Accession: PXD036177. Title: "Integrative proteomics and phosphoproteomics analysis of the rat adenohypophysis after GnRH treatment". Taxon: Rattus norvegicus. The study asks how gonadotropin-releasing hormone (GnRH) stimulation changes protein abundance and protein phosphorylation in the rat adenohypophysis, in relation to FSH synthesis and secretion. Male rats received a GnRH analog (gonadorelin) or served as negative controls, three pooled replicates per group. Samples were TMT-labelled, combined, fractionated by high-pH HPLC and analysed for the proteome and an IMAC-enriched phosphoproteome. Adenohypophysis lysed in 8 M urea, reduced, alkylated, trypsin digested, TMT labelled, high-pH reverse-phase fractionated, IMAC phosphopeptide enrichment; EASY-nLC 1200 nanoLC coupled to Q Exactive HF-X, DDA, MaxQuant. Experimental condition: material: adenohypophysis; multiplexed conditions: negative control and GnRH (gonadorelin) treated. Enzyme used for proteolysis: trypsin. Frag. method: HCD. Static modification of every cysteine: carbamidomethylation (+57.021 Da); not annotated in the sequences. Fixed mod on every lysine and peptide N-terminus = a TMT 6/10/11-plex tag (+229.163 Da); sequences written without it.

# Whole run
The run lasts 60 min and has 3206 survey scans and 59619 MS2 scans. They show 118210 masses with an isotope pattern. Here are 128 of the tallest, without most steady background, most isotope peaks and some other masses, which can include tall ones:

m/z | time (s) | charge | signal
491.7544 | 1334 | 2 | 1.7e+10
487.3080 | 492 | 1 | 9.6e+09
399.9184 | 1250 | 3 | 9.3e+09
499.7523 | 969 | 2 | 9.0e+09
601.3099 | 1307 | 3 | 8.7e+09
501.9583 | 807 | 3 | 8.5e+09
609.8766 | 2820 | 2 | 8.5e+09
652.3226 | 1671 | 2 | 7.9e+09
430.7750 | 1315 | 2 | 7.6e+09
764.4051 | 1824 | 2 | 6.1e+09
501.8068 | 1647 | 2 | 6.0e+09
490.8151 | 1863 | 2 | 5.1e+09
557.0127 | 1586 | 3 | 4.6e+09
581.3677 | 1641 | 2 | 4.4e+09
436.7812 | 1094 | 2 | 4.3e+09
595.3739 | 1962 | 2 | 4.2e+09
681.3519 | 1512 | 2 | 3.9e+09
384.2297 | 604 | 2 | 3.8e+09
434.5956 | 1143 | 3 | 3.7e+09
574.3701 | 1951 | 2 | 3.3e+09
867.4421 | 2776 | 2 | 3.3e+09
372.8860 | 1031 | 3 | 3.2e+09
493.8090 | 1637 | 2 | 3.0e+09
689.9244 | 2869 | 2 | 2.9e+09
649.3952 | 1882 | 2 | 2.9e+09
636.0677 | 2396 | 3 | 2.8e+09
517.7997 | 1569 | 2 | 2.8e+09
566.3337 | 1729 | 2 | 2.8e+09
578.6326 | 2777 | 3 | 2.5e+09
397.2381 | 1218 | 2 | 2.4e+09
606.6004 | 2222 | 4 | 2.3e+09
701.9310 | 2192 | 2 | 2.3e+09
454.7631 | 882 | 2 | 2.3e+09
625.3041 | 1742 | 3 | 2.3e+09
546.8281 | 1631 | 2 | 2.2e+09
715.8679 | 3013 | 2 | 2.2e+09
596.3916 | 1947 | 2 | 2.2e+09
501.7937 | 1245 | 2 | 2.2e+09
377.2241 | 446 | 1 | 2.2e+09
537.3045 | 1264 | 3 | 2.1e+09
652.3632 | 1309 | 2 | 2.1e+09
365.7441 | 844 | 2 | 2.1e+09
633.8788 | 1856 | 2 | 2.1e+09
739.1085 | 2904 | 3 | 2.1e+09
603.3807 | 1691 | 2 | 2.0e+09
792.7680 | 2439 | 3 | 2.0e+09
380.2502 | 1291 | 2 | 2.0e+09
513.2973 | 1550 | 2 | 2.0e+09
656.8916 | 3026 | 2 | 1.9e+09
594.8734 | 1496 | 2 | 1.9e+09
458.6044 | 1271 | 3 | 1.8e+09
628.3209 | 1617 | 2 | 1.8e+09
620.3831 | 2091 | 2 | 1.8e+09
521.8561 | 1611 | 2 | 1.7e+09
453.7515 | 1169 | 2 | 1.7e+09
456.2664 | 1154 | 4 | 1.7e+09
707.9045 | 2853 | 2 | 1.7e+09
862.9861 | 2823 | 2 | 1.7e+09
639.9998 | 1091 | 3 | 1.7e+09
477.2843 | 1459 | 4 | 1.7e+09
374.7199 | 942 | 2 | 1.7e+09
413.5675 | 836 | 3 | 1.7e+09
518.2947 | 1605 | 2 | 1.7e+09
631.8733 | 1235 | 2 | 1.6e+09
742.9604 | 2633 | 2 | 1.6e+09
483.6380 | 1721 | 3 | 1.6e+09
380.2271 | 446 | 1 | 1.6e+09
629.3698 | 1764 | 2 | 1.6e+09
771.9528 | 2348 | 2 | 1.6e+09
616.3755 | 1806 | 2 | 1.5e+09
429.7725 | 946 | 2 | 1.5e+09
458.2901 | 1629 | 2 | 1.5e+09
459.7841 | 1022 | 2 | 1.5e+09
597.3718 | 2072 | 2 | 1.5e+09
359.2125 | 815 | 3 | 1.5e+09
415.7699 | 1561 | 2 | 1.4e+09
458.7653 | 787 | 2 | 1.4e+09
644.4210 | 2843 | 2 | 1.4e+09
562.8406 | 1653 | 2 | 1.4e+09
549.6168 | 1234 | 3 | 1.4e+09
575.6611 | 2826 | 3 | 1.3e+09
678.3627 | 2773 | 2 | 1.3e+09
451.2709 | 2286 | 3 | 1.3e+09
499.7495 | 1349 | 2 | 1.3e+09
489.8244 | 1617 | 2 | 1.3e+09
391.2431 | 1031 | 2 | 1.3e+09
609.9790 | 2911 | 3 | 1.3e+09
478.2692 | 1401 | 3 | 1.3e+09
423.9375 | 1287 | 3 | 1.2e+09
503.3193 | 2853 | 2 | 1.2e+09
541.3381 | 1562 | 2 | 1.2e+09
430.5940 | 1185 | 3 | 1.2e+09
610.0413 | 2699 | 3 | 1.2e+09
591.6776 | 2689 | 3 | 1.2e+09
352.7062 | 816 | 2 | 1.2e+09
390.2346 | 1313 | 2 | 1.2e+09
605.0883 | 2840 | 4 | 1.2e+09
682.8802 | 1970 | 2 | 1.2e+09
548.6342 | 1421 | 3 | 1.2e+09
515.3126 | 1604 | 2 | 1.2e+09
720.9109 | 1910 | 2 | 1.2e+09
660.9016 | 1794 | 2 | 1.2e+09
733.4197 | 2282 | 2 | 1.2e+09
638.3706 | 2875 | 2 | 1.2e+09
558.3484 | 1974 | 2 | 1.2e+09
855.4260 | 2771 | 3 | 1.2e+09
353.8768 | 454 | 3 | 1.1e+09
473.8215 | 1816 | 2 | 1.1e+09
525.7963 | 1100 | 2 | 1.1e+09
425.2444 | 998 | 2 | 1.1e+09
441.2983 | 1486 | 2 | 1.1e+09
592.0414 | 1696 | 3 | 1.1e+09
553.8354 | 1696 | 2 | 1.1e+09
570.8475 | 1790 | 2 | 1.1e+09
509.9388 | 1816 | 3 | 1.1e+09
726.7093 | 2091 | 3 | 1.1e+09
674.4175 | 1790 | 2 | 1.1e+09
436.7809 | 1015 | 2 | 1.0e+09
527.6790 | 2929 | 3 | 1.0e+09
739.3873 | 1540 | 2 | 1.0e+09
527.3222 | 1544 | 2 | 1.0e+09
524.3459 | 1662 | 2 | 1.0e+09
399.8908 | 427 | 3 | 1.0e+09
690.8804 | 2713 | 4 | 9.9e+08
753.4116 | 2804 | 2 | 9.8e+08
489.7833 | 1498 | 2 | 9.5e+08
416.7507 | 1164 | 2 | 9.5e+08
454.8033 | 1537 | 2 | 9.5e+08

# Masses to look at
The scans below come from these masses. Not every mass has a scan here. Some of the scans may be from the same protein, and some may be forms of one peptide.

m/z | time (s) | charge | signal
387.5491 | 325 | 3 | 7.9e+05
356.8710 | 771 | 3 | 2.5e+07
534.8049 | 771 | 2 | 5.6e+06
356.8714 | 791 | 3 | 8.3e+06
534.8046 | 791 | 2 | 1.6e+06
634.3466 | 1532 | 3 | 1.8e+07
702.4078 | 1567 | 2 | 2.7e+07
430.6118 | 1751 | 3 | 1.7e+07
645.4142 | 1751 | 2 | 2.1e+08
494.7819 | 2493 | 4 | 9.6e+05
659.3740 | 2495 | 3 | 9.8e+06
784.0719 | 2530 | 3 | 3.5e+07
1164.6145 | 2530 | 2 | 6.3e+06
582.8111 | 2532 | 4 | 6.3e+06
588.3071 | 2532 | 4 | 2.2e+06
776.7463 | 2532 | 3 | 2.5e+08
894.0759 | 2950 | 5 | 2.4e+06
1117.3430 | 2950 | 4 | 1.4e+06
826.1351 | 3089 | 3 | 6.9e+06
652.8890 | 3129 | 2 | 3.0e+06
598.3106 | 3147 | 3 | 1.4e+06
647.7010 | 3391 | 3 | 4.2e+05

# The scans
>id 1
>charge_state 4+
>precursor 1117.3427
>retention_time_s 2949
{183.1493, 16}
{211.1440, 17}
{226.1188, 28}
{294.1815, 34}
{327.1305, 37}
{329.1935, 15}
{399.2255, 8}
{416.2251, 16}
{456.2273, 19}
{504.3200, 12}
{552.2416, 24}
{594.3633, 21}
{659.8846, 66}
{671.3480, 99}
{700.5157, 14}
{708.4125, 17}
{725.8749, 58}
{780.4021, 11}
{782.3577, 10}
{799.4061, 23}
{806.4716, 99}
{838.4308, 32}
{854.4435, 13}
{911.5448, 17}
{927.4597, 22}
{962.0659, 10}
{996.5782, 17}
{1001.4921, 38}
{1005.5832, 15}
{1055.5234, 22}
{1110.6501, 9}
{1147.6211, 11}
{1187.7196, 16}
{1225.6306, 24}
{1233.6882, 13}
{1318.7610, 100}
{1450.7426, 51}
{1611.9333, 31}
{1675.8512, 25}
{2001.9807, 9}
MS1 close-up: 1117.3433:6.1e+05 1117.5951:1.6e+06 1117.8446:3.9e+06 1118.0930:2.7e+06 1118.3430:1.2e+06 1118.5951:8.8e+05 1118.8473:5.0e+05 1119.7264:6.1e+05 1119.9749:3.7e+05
Suggested sequence: KLPENFMPPVPITSPIMNPGGDPQPQGLQQQPSASGPR, confident
Source protein: Protein transport protein Sec31A (Sec31a, Q9Z2Q1)
Fragment matches:
1318.7610  b7
671.3480  y7
806.4716  b10²⁺
659.8846  b7²⁺
725.8749  y14²⁺
1450.7426  y14
1001.4921  y20²⁺
327.1305  int PGGD
294.1815  int PPV
838.4308  y16²⁺
1611.9333  b10
226.1188  int PQ
1675.8512  y16
1225.6306  y12
552.2416  int PGGDPQ
799.4061  y8
927.4597  y9
1055.5234  y10
594.3633  b6²⁺
456.2273  int PIMN
708.4125  b8²⁺
911.5448  b12²⁺
996.5782  b14-H2O²⁺
211.1440  int LP
183.1493  int LP-CO
1187.7196  b6
416.2251  y4
329.1935  y3
1005.5832  b14²⁺
700.5157  b2
504.3200  int PPVPI
962.0659  b13²⁺
1110.6501  b16²⁺
2001.9807  y20
399.2255  int PITS

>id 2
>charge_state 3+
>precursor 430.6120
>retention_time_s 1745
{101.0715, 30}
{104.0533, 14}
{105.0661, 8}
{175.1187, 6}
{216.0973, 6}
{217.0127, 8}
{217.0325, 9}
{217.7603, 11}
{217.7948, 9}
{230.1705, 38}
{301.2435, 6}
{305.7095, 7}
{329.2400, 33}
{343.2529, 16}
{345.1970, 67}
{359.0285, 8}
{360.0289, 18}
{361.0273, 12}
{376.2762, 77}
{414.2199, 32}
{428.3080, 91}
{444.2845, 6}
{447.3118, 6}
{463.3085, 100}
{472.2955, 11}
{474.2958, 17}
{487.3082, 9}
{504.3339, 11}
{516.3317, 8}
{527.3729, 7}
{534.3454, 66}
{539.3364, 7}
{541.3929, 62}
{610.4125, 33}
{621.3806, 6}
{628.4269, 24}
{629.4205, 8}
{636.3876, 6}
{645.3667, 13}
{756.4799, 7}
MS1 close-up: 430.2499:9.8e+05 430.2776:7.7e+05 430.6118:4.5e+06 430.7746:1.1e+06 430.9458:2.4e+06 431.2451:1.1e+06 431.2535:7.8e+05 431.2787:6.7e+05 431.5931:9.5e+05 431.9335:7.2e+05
Suggested sequence: VVLSQASK, confident
Source protein: Protein transport protein Sec31A (Sec31a, Q9Z2Q1)
Fragment matches:
463.3085  y2
428.3080  b2
376.2762  y1
534.3454  y3
541.3929  b3
230.1705  intact tag
610.4125  b4-H2O
329.2400  b1
101.0715  immonium Q
628.4269  b4
472.2955  y7-H2O²⁺
516.3317  y3-H2O
756.4799  b5
301.2435  a1
216.0973  int SQ

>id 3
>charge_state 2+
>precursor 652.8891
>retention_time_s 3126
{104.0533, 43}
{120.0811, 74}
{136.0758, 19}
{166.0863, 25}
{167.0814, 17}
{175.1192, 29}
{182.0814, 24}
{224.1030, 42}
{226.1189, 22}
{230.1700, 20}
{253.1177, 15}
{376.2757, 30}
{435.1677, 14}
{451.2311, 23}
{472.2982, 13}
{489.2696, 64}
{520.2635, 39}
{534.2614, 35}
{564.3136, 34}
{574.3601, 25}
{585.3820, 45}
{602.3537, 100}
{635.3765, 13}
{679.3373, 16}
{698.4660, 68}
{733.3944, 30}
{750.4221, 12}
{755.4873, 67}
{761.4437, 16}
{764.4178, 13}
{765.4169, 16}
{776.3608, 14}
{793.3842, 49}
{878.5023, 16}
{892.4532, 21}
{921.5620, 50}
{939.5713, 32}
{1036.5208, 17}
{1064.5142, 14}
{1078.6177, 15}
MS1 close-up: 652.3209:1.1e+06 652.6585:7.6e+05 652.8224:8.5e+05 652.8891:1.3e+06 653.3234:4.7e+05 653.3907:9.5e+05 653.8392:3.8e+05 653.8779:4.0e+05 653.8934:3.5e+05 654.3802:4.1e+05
Suggested sequence: ELLLGPSIAY, confident
Source protein: Conserved oligomeric Golgi complex subunit 3 (Cog3, A0ABK0LEZ8)
Fragment matches:
698.4660  b4
755.4873  b5
921.5620  b7-H2O
585.3820  b3
939.5713  b7
182.0814  y1
230.1700  intact tag
136.0758  immonium Y
253.1177  y2
472.2982  b2

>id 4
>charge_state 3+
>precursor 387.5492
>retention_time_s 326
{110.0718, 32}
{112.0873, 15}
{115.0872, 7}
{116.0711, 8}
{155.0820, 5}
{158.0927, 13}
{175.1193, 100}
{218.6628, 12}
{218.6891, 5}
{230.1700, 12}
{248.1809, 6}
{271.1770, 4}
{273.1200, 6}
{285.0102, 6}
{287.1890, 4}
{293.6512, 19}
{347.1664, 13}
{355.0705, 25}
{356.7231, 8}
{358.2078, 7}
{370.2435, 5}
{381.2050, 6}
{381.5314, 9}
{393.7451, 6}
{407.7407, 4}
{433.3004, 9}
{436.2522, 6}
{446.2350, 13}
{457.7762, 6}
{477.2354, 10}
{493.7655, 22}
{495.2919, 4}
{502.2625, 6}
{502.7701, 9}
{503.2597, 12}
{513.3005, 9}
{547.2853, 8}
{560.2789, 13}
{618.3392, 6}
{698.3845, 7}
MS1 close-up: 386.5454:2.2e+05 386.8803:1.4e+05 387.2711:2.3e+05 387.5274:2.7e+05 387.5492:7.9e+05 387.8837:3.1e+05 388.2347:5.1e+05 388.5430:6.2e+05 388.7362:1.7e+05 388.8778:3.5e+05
Suggested sequence: RGSAGGVGDR, confident
Source protein: GOLD domain-containing protein (Tmed8, A0ABK0M1P8)
Fragment matches:
175.1193  y1
493.7655  b9²⁺
112.0873  immonium R-NH3
446.2350  y4
158.0927  y1-NH3
560.2789  y6
347.1664  y3
230.1700  intact tag
503.2597  y5
513.3005  b3-NH3
358.2078  b6²⁺
698.3845  b6-NH3
436.2522  b8²⁺
273.1200  y2-NH3
407.7407  b7²⁺

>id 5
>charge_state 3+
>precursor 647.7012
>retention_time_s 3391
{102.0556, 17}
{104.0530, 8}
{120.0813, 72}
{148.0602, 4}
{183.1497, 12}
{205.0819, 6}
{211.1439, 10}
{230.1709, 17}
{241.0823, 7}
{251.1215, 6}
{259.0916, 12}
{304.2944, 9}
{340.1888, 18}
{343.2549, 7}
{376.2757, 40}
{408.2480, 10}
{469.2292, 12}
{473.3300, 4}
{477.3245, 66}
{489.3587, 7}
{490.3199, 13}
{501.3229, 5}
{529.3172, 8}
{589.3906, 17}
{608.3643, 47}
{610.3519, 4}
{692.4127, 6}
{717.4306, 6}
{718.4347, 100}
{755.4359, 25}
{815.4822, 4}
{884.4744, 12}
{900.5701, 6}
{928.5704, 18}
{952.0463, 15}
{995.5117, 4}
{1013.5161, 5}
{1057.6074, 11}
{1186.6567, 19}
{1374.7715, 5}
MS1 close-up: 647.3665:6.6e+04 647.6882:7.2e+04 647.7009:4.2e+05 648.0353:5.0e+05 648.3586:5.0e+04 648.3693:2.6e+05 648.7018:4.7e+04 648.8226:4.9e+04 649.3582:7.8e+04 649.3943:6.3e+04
Suggested sequence: LFVEPLEEFMTK, confident
Source protein: Conserved oligomeric Golgi complex subunit 3 (Cog3, A0ABK0LEZ8)
Fragment matches:
718.4347  b4
120.0813  immonium F
477.3245  y2
608.3643  y3
376.2757  y1
755.4359  y4
1186.6567  b8
340.1888  int EPL
928.5704  b6
230.1709  intact tag
589.3906  b3
102.0556  immonium E
490.3199  b2
884.4744  y5
183.1497  int PL-CO
259.0916  int EE
469.2292  int EPLE
1057.6074  b7
211.1439  int PL
104.0530  immonium M
241.0823  int EE-H2O
343.2549  b1
900.5701  a6
1013.5161  y6
815.4822  b5
995.5117  y6-H2O

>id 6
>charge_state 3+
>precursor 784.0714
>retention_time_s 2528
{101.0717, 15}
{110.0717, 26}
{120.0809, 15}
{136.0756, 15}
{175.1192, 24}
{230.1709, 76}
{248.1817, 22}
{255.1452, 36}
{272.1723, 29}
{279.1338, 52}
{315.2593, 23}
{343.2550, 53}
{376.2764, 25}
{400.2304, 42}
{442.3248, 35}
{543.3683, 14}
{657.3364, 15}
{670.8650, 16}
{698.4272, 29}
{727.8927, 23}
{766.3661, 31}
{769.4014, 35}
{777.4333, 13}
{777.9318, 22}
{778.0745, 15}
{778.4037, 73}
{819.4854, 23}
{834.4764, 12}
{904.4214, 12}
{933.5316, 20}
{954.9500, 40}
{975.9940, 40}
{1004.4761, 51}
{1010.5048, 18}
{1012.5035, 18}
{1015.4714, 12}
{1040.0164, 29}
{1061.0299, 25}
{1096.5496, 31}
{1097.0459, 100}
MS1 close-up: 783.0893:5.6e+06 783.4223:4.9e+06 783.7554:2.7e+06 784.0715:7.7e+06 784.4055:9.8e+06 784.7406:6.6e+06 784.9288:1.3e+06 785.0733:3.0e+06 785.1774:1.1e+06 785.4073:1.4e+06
Suggested sequence: unknown

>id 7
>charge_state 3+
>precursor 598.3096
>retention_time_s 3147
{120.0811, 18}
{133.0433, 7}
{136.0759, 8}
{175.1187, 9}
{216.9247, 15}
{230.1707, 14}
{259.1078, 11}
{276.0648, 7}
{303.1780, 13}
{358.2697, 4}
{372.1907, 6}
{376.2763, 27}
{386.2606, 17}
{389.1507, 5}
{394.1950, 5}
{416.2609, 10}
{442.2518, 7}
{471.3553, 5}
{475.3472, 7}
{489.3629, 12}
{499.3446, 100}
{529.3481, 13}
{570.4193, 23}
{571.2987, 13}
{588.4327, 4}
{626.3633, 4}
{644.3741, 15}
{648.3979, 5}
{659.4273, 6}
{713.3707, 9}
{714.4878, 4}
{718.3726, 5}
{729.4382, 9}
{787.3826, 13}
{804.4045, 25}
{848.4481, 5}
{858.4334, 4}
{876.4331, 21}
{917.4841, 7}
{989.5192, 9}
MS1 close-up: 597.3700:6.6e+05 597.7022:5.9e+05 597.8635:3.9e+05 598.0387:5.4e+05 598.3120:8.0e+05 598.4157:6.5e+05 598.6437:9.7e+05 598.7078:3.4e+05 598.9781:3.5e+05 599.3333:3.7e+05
Suggested sequence: PDEFSALCDLLGAR, confident
Source protein: Protein transport protein Sec31A (Sec31a, Q9Z2Q1)
Fragment matches:
804.4045  y7
876.4331  b6
120.0811  immonium F
644.3741  y6
230.1707  intact tag
787.3826  b5-H2O
529.3481  y5
303.1780  y3
571.2987  b3
416.2609  y4
175.1187  y1
989.5192  b7
917.4841  y8
133.0433  immonium C(cam)
442.2518  b2
394.1950  y7-NH3²⁺
718.3726  b4
389.1507  int LCD
858.4334  b6-H2O
626.3633  y6-H2O

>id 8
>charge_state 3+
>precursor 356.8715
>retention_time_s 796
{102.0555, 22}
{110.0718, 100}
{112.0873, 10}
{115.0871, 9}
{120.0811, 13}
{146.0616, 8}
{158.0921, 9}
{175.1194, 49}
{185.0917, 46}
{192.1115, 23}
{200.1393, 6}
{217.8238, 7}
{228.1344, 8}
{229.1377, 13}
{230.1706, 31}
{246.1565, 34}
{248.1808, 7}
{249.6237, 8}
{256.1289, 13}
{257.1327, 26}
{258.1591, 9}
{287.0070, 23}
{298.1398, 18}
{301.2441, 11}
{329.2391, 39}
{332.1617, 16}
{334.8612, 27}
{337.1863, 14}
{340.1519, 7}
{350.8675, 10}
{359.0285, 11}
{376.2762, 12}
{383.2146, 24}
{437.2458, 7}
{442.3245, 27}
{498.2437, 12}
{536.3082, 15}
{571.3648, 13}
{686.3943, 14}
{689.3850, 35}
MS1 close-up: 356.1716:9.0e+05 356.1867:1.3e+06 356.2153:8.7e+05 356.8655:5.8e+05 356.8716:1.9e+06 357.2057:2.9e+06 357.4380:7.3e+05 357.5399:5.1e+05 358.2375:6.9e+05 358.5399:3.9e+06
Suggested sequence: VLEN[+0.9840]HAR, confident
Source protein: Protein transport protein Sec31A (Sec31a, Q9Z2Q1)
Fragment matches:
110.0718  immonium H
175.1194  y1
329.2391  b1
246.1565  y2
230.1706  intact tag
442.3245  b2
383.2146  y3
192.1115  y3²⁺
102.0555  immonium E
686.3943  b4
571.3648  b3
498.2437  y4
301.2441  a1
112.0873  immonium R-NH3
350.8675  parent-H2O³⁺
158.0921  y1-NH3
249.6237  y4²⁺

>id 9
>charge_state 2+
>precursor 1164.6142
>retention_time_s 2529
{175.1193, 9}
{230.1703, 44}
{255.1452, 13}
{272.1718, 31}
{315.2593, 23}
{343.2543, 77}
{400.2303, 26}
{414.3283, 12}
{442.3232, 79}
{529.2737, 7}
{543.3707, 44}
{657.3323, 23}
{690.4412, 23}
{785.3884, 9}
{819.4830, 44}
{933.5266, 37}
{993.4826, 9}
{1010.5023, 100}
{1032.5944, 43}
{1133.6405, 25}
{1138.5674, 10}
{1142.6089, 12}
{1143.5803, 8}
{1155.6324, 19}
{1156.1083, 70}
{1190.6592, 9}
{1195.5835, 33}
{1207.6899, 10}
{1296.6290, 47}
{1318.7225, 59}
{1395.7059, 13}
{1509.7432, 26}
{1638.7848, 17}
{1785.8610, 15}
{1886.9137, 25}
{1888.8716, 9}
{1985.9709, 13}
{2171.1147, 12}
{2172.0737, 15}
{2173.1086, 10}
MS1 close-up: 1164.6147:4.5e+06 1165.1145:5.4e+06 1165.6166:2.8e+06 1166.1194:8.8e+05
Suggested sequence: LVTFENVTGQPQQGAEQPR, confident
Source protein: Protein transport protein Sec31A (Sec31a, Q9Z2Q1)
Fragment matches:
1010.5023  y9
442.3232  b2
343.2543  b1
1156.1083  parent-NH3²⁺
1318.7225  b10
1296.6290  y12
230.1703  intact tag
819.4830  b5
543.3707  b3
1032.5944  b7
933.5266  b6
1195.5835  y11
272.1718  y2
1509.7432  y14
400.2303  y3
1886.9137  y17
1133.6405  b8
315.2593  a1
657.3323  y6
690.4412  b4
1638.7848  y15
1785.8610  y16
1985.9709  y18
255.1452  y2-NH3
1395.7059  y13
414.3283  a2
1138.5674  y10
785.3884  y7
1190.6592  b9
175.1193  y1
993.4826  y18²⁺
529.2737  y4

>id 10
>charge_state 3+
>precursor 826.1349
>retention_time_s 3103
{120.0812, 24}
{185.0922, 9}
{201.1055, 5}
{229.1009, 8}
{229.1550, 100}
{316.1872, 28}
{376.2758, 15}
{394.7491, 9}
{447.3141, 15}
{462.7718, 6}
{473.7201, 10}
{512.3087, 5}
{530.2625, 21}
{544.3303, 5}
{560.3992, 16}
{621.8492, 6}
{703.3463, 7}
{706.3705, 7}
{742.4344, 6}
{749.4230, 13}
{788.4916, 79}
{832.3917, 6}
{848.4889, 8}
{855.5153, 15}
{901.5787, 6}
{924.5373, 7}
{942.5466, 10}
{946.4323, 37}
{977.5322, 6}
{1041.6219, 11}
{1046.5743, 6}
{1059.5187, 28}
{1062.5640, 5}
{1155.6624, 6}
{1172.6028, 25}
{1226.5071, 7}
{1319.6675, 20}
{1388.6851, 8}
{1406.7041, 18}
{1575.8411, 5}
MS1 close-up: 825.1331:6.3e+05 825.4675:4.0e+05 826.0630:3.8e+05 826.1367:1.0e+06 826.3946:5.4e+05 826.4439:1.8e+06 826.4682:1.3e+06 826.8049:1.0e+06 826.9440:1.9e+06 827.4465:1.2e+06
Suggested sequence: LNSPTLSVNSEGFIPMLAK, confident
Source protein: Conserved oligomeric Golgi complex subunit 3 (Cog3, A0ABK0LEZ8)
Fragment matches:
788.4916  y5
120.0812  immonium F
560.3992  y3
376.2758  y1
447.3141  y2
855.5153  b6
1041.6219  b8
942.5466  b7
394.7491  y5²⁺
924.5373  b7-H2O
901.5787  y6
742.4344  b5
1155.6624  b9
544.3303  b3
1575.8411  b13

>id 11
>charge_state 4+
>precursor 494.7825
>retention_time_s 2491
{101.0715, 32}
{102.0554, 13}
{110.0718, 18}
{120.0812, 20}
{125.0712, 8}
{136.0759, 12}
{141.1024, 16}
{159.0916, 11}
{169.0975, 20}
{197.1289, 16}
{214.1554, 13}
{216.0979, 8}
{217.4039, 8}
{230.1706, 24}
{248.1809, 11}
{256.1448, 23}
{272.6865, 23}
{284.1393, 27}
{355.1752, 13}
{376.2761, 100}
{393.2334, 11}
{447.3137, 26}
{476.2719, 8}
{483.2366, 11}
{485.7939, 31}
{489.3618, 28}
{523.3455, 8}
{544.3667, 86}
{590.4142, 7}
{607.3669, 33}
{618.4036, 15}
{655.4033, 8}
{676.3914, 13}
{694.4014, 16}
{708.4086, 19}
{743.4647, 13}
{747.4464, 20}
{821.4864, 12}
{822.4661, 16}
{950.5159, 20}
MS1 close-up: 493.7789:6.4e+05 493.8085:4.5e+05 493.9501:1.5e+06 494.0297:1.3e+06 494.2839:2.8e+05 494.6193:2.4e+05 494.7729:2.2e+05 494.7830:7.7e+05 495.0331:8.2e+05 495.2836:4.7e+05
Suggested sequence: YTLSQQPWAQPAK, confident
Source protein: Conserved oligomeric Golgi complex subunit 3 (Cog3, A0ABK0LEZ8)
Fragment matches:
376.2761  y1
544.3667  y3
607.3669  b3
101.0715  immonium Q
284.1393  int PW
447.3137  y2
230.1706  intact tag
272.6865  y3²⁺
256.1448  int PW-CO
950.5159  b6
169.0975  int PA
694.4014  b4
822.4661  b5
141.1024  int PA-CO
355.1752  int PWA
676.3914  b4-H2O
743.4647  y5
136.0759  immonium Y
159.0916  immonium W
393.2334  b1
483.2366  int QPWA
216.0979  int SQ
476.2719  b2-H2O
655.4033  y4-NH3

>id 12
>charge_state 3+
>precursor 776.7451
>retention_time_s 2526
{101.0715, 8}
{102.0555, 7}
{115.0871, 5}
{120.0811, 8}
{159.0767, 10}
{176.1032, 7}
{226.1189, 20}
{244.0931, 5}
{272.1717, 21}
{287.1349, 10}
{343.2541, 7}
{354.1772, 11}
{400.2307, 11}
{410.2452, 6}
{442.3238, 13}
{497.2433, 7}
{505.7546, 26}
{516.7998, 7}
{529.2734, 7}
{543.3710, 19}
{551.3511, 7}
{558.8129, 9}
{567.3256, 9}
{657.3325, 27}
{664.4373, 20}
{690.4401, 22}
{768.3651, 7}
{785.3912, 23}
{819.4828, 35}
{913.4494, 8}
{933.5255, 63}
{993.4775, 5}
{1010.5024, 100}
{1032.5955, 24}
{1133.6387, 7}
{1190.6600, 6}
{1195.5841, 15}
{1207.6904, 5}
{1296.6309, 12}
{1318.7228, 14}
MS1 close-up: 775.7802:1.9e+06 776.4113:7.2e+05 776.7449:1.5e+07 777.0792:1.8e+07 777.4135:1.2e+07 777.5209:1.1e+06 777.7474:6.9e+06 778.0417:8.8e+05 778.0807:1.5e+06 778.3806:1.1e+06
The same neutral mass as scan 9, at another charge and at about the same time. Shared peaks include that scan's y2, y3, y4, y6, y7, y9, y11 and y12.
Suggested sequence: LVTFENVTGQPQQGAEQPR, confident
Source protein: Protein transport protein Sec31A (Sec31a, Q9Z2Q1)
Fragment matches:
1010.5024  y9
933.5255  b6
819.4828  b5
657.3325  y6
505.7546  y9²⁺
1032.5955  b7
785.3912  y7
690.4401  b4
272.1717  y2
226.1189  int QP
543.3710  b3
1195.5841  y11
1318.7228  b10
442.3238  b2
1296.6309  y12
400.2307  y3
354.1772  int QPQ
287.1349  int TGQ
159.0767  int TG
101.0715  immonium Q
120.0811  immonium F
913.4494  y8
1133.6387  b8
768.3651  y7-NH3
497.2433  y9-NH3²⁺
529.2734  y4
343.2541  b1
102.0555  immonium E
1190.6600  b9
244.0931  int EN

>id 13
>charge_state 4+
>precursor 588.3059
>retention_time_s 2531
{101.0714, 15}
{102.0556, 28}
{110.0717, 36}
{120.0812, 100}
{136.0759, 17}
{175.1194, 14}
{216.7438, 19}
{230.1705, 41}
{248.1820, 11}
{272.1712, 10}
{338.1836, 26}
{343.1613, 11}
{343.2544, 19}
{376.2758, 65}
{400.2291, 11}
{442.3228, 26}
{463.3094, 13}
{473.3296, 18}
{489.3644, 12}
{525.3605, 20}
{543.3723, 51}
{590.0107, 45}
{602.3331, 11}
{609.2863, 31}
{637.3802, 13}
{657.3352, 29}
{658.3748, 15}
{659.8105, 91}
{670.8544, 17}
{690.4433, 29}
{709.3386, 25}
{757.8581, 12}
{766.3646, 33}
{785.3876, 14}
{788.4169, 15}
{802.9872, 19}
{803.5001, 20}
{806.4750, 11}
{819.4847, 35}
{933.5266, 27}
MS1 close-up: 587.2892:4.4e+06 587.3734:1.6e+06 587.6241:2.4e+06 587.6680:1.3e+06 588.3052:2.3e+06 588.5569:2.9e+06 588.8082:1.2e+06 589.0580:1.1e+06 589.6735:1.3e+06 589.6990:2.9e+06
Suggested sequence: no confident match

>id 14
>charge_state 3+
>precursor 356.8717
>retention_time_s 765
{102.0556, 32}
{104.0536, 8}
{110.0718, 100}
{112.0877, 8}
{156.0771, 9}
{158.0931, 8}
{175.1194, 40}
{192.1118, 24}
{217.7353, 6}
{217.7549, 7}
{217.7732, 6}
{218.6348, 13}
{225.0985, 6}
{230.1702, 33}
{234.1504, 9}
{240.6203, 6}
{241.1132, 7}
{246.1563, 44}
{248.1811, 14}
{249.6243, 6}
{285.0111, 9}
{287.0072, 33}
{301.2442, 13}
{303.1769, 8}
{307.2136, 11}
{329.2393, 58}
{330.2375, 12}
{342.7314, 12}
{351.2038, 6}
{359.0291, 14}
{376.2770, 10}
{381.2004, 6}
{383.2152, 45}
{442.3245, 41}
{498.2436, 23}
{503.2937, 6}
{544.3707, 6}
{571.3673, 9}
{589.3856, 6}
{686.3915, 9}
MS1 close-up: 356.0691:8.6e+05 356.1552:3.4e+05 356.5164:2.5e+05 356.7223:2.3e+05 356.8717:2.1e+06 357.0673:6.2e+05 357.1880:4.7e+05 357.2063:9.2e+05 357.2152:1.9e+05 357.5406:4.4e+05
Same precursor as scan 8. The peaks in common include scan 8's b3, b4, y1, y2, y3, y3²⁺, y4 and y4²⁺.
Suggested sequence: VLEN[+0.9840]HAR, confident
Source protein: Protein transport protein Sec31A (Sec31a, Q9Z2Q1)
Fragment matches:
110.0718  immonium H
329.2393  b1
383.2152  y3
246.1563  y2
442.3245  b2
175.1194  y1
230.1702  intact tag
102.0556  immonium E
192.1118  y3²⁺
498.2436  y4
301.2442  a1
686.3915  b4
571.3673  b3
112.0877  immonium R-NH3
158.0931  y1-NH3
241.1132  y4-NH3²⁺
249.6243  y4²⁺

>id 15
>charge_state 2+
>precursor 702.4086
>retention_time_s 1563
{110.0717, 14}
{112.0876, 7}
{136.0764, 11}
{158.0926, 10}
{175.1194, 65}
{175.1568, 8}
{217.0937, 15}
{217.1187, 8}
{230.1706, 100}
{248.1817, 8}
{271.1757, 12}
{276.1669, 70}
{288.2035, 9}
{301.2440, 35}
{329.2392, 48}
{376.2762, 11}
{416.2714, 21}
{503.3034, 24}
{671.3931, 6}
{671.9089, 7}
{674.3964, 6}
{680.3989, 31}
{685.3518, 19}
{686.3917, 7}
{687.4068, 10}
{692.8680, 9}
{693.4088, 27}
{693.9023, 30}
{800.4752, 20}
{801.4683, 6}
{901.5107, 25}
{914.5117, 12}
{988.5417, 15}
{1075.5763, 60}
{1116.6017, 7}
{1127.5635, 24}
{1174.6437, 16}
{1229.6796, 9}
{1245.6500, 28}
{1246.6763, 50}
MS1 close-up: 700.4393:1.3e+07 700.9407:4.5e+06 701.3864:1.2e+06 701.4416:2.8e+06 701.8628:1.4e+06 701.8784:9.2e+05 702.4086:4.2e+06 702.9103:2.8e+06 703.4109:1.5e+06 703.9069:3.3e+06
Suggested sequence: VSSPTVNTTLR, confident
Source protein: Kinesin light chain 4 (Klc4, Q5PQM2)
Fragment matches:
230.1706  intact tag
175.1194  y1
1075.5763  y10
329.2392  b1
301.2440  a1
693.4088  parent-H2O²⁺
901.5107  y8
503.3034  b3
416.2714  b2
800.4752  b6
988.5417  y9
914.5117  b7
271.1757  y2-NH3
158.0926  y1-NH3
288.2035  y2
1116.6017  b9
112.0876  immonium R-NH3

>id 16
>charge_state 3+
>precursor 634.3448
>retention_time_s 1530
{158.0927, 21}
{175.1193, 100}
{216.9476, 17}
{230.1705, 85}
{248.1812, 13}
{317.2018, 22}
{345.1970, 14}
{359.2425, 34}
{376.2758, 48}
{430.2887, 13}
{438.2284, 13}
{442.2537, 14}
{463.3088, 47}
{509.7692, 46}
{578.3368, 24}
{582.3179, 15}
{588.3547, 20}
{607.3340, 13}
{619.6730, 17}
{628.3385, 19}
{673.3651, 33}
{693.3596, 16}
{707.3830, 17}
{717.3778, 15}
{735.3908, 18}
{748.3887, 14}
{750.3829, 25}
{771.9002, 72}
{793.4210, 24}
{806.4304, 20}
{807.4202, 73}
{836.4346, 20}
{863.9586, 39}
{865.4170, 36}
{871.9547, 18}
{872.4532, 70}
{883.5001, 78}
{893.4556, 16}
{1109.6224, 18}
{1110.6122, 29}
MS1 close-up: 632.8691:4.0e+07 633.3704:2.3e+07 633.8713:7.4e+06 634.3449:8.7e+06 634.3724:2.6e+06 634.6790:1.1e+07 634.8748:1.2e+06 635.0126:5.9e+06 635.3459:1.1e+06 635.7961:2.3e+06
Suggested sequence: SIGTCNRPLGAGEALR, confident
Source protein: Spermatid perinuclear RNA-binding protein (Strbp, A0ABK0M762)
Fragment matches:
175.1193  y1
230.1705  intact tag
883.5001  y9
807.4202  b14²⁺
771.9002  b13²⁺
509.7692  b7²⁺
863.9586  b15²⁺
359.2425  y3
673.3651  y7
317.2018  b1
158.0927  y1-NH3
588.3547  b4
628.3385  parent-H2O³⁺
707.3830  b12²⁺
442.2537  y9²⁺
748.3887  b5
430.2887  b2

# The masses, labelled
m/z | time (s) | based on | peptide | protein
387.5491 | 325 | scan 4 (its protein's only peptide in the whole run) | RGSAGGVGDR | Tmed8 (rests on one peptide)
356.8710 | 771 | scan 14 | VLEN[+0.9840]HAR | Sec31a
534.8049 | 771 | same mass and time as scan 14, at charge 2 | VLEN[+0.9840]HAR | Sec31a
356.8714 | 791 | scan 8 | VLEN[+0.9840]HAR | Sec31a
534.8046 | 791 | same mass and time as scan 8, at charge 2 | VLEN[+0.9840]HAR | Sec31a
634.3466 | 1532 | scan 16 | SIGTCNRPLGAGEALR | Strbp
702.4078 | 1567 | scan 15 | VSSPTVNTTLR | Klc4
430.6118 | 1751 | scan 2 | VVLSQASK | Sec31a
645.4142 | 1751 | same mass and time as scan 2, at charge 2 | VVLSQASK | Sec31a
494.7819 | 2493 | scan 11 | YTLSQQPWAQPAK | Cog3
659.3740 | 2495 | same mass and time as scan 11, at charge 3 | YTLSQQPWAQPAK | Cog3
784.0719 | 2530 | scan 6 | unknown | -
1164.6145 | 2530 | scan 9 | LVTFENVTGQPQQGAEQPR | Sec31a
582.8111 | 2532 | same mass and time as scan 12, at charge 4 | LVTFENVTGQPQQGAEQPR | Sec31a
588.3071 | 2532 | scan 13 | unknown | -
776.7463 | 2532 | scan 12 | LVTFENVTGQPQQGAEQPR | Sec31a
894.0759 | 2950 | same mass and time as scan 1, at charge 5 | KLPENFMPPVPITSPIMNPGGDPQPQGLQQQPSASGPR | Sec31a
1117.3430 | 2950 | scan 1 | KLPENFMPPVPITSPIMNPGGDPQPQGLQQQPSASGPR | Sec31a
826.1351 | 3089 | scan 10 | LNSPTLSVNSEGFIPMLAK | Cog3
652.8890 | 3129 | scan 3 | ELLLGPSIAY | Cog3
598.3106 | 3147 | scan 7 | PDEFSALCDLLGAR | Sec31a
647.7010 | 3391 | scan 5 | LFVEPLEEFMTK | Cog3

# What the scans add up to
- Scans 1, 2, 7, 8, 9, 12 and 14: 5 peptides of Protein transport protein Sec31A (Sec31a, Q9Z2Q1). These scans cover residues 255-261, 404-422, 662-675, 1038-1075 and 1239-1246 of its 1249 residues.
- Scans 3, 5, 10 and 11: 4 peptides of Conserved oligomeric Golgi complex subunit 3 (Cog3, A0ABK0LEZ8). These scans cover residues 276-294, 406-415, 773-784 and 799-811 of its 887 residues.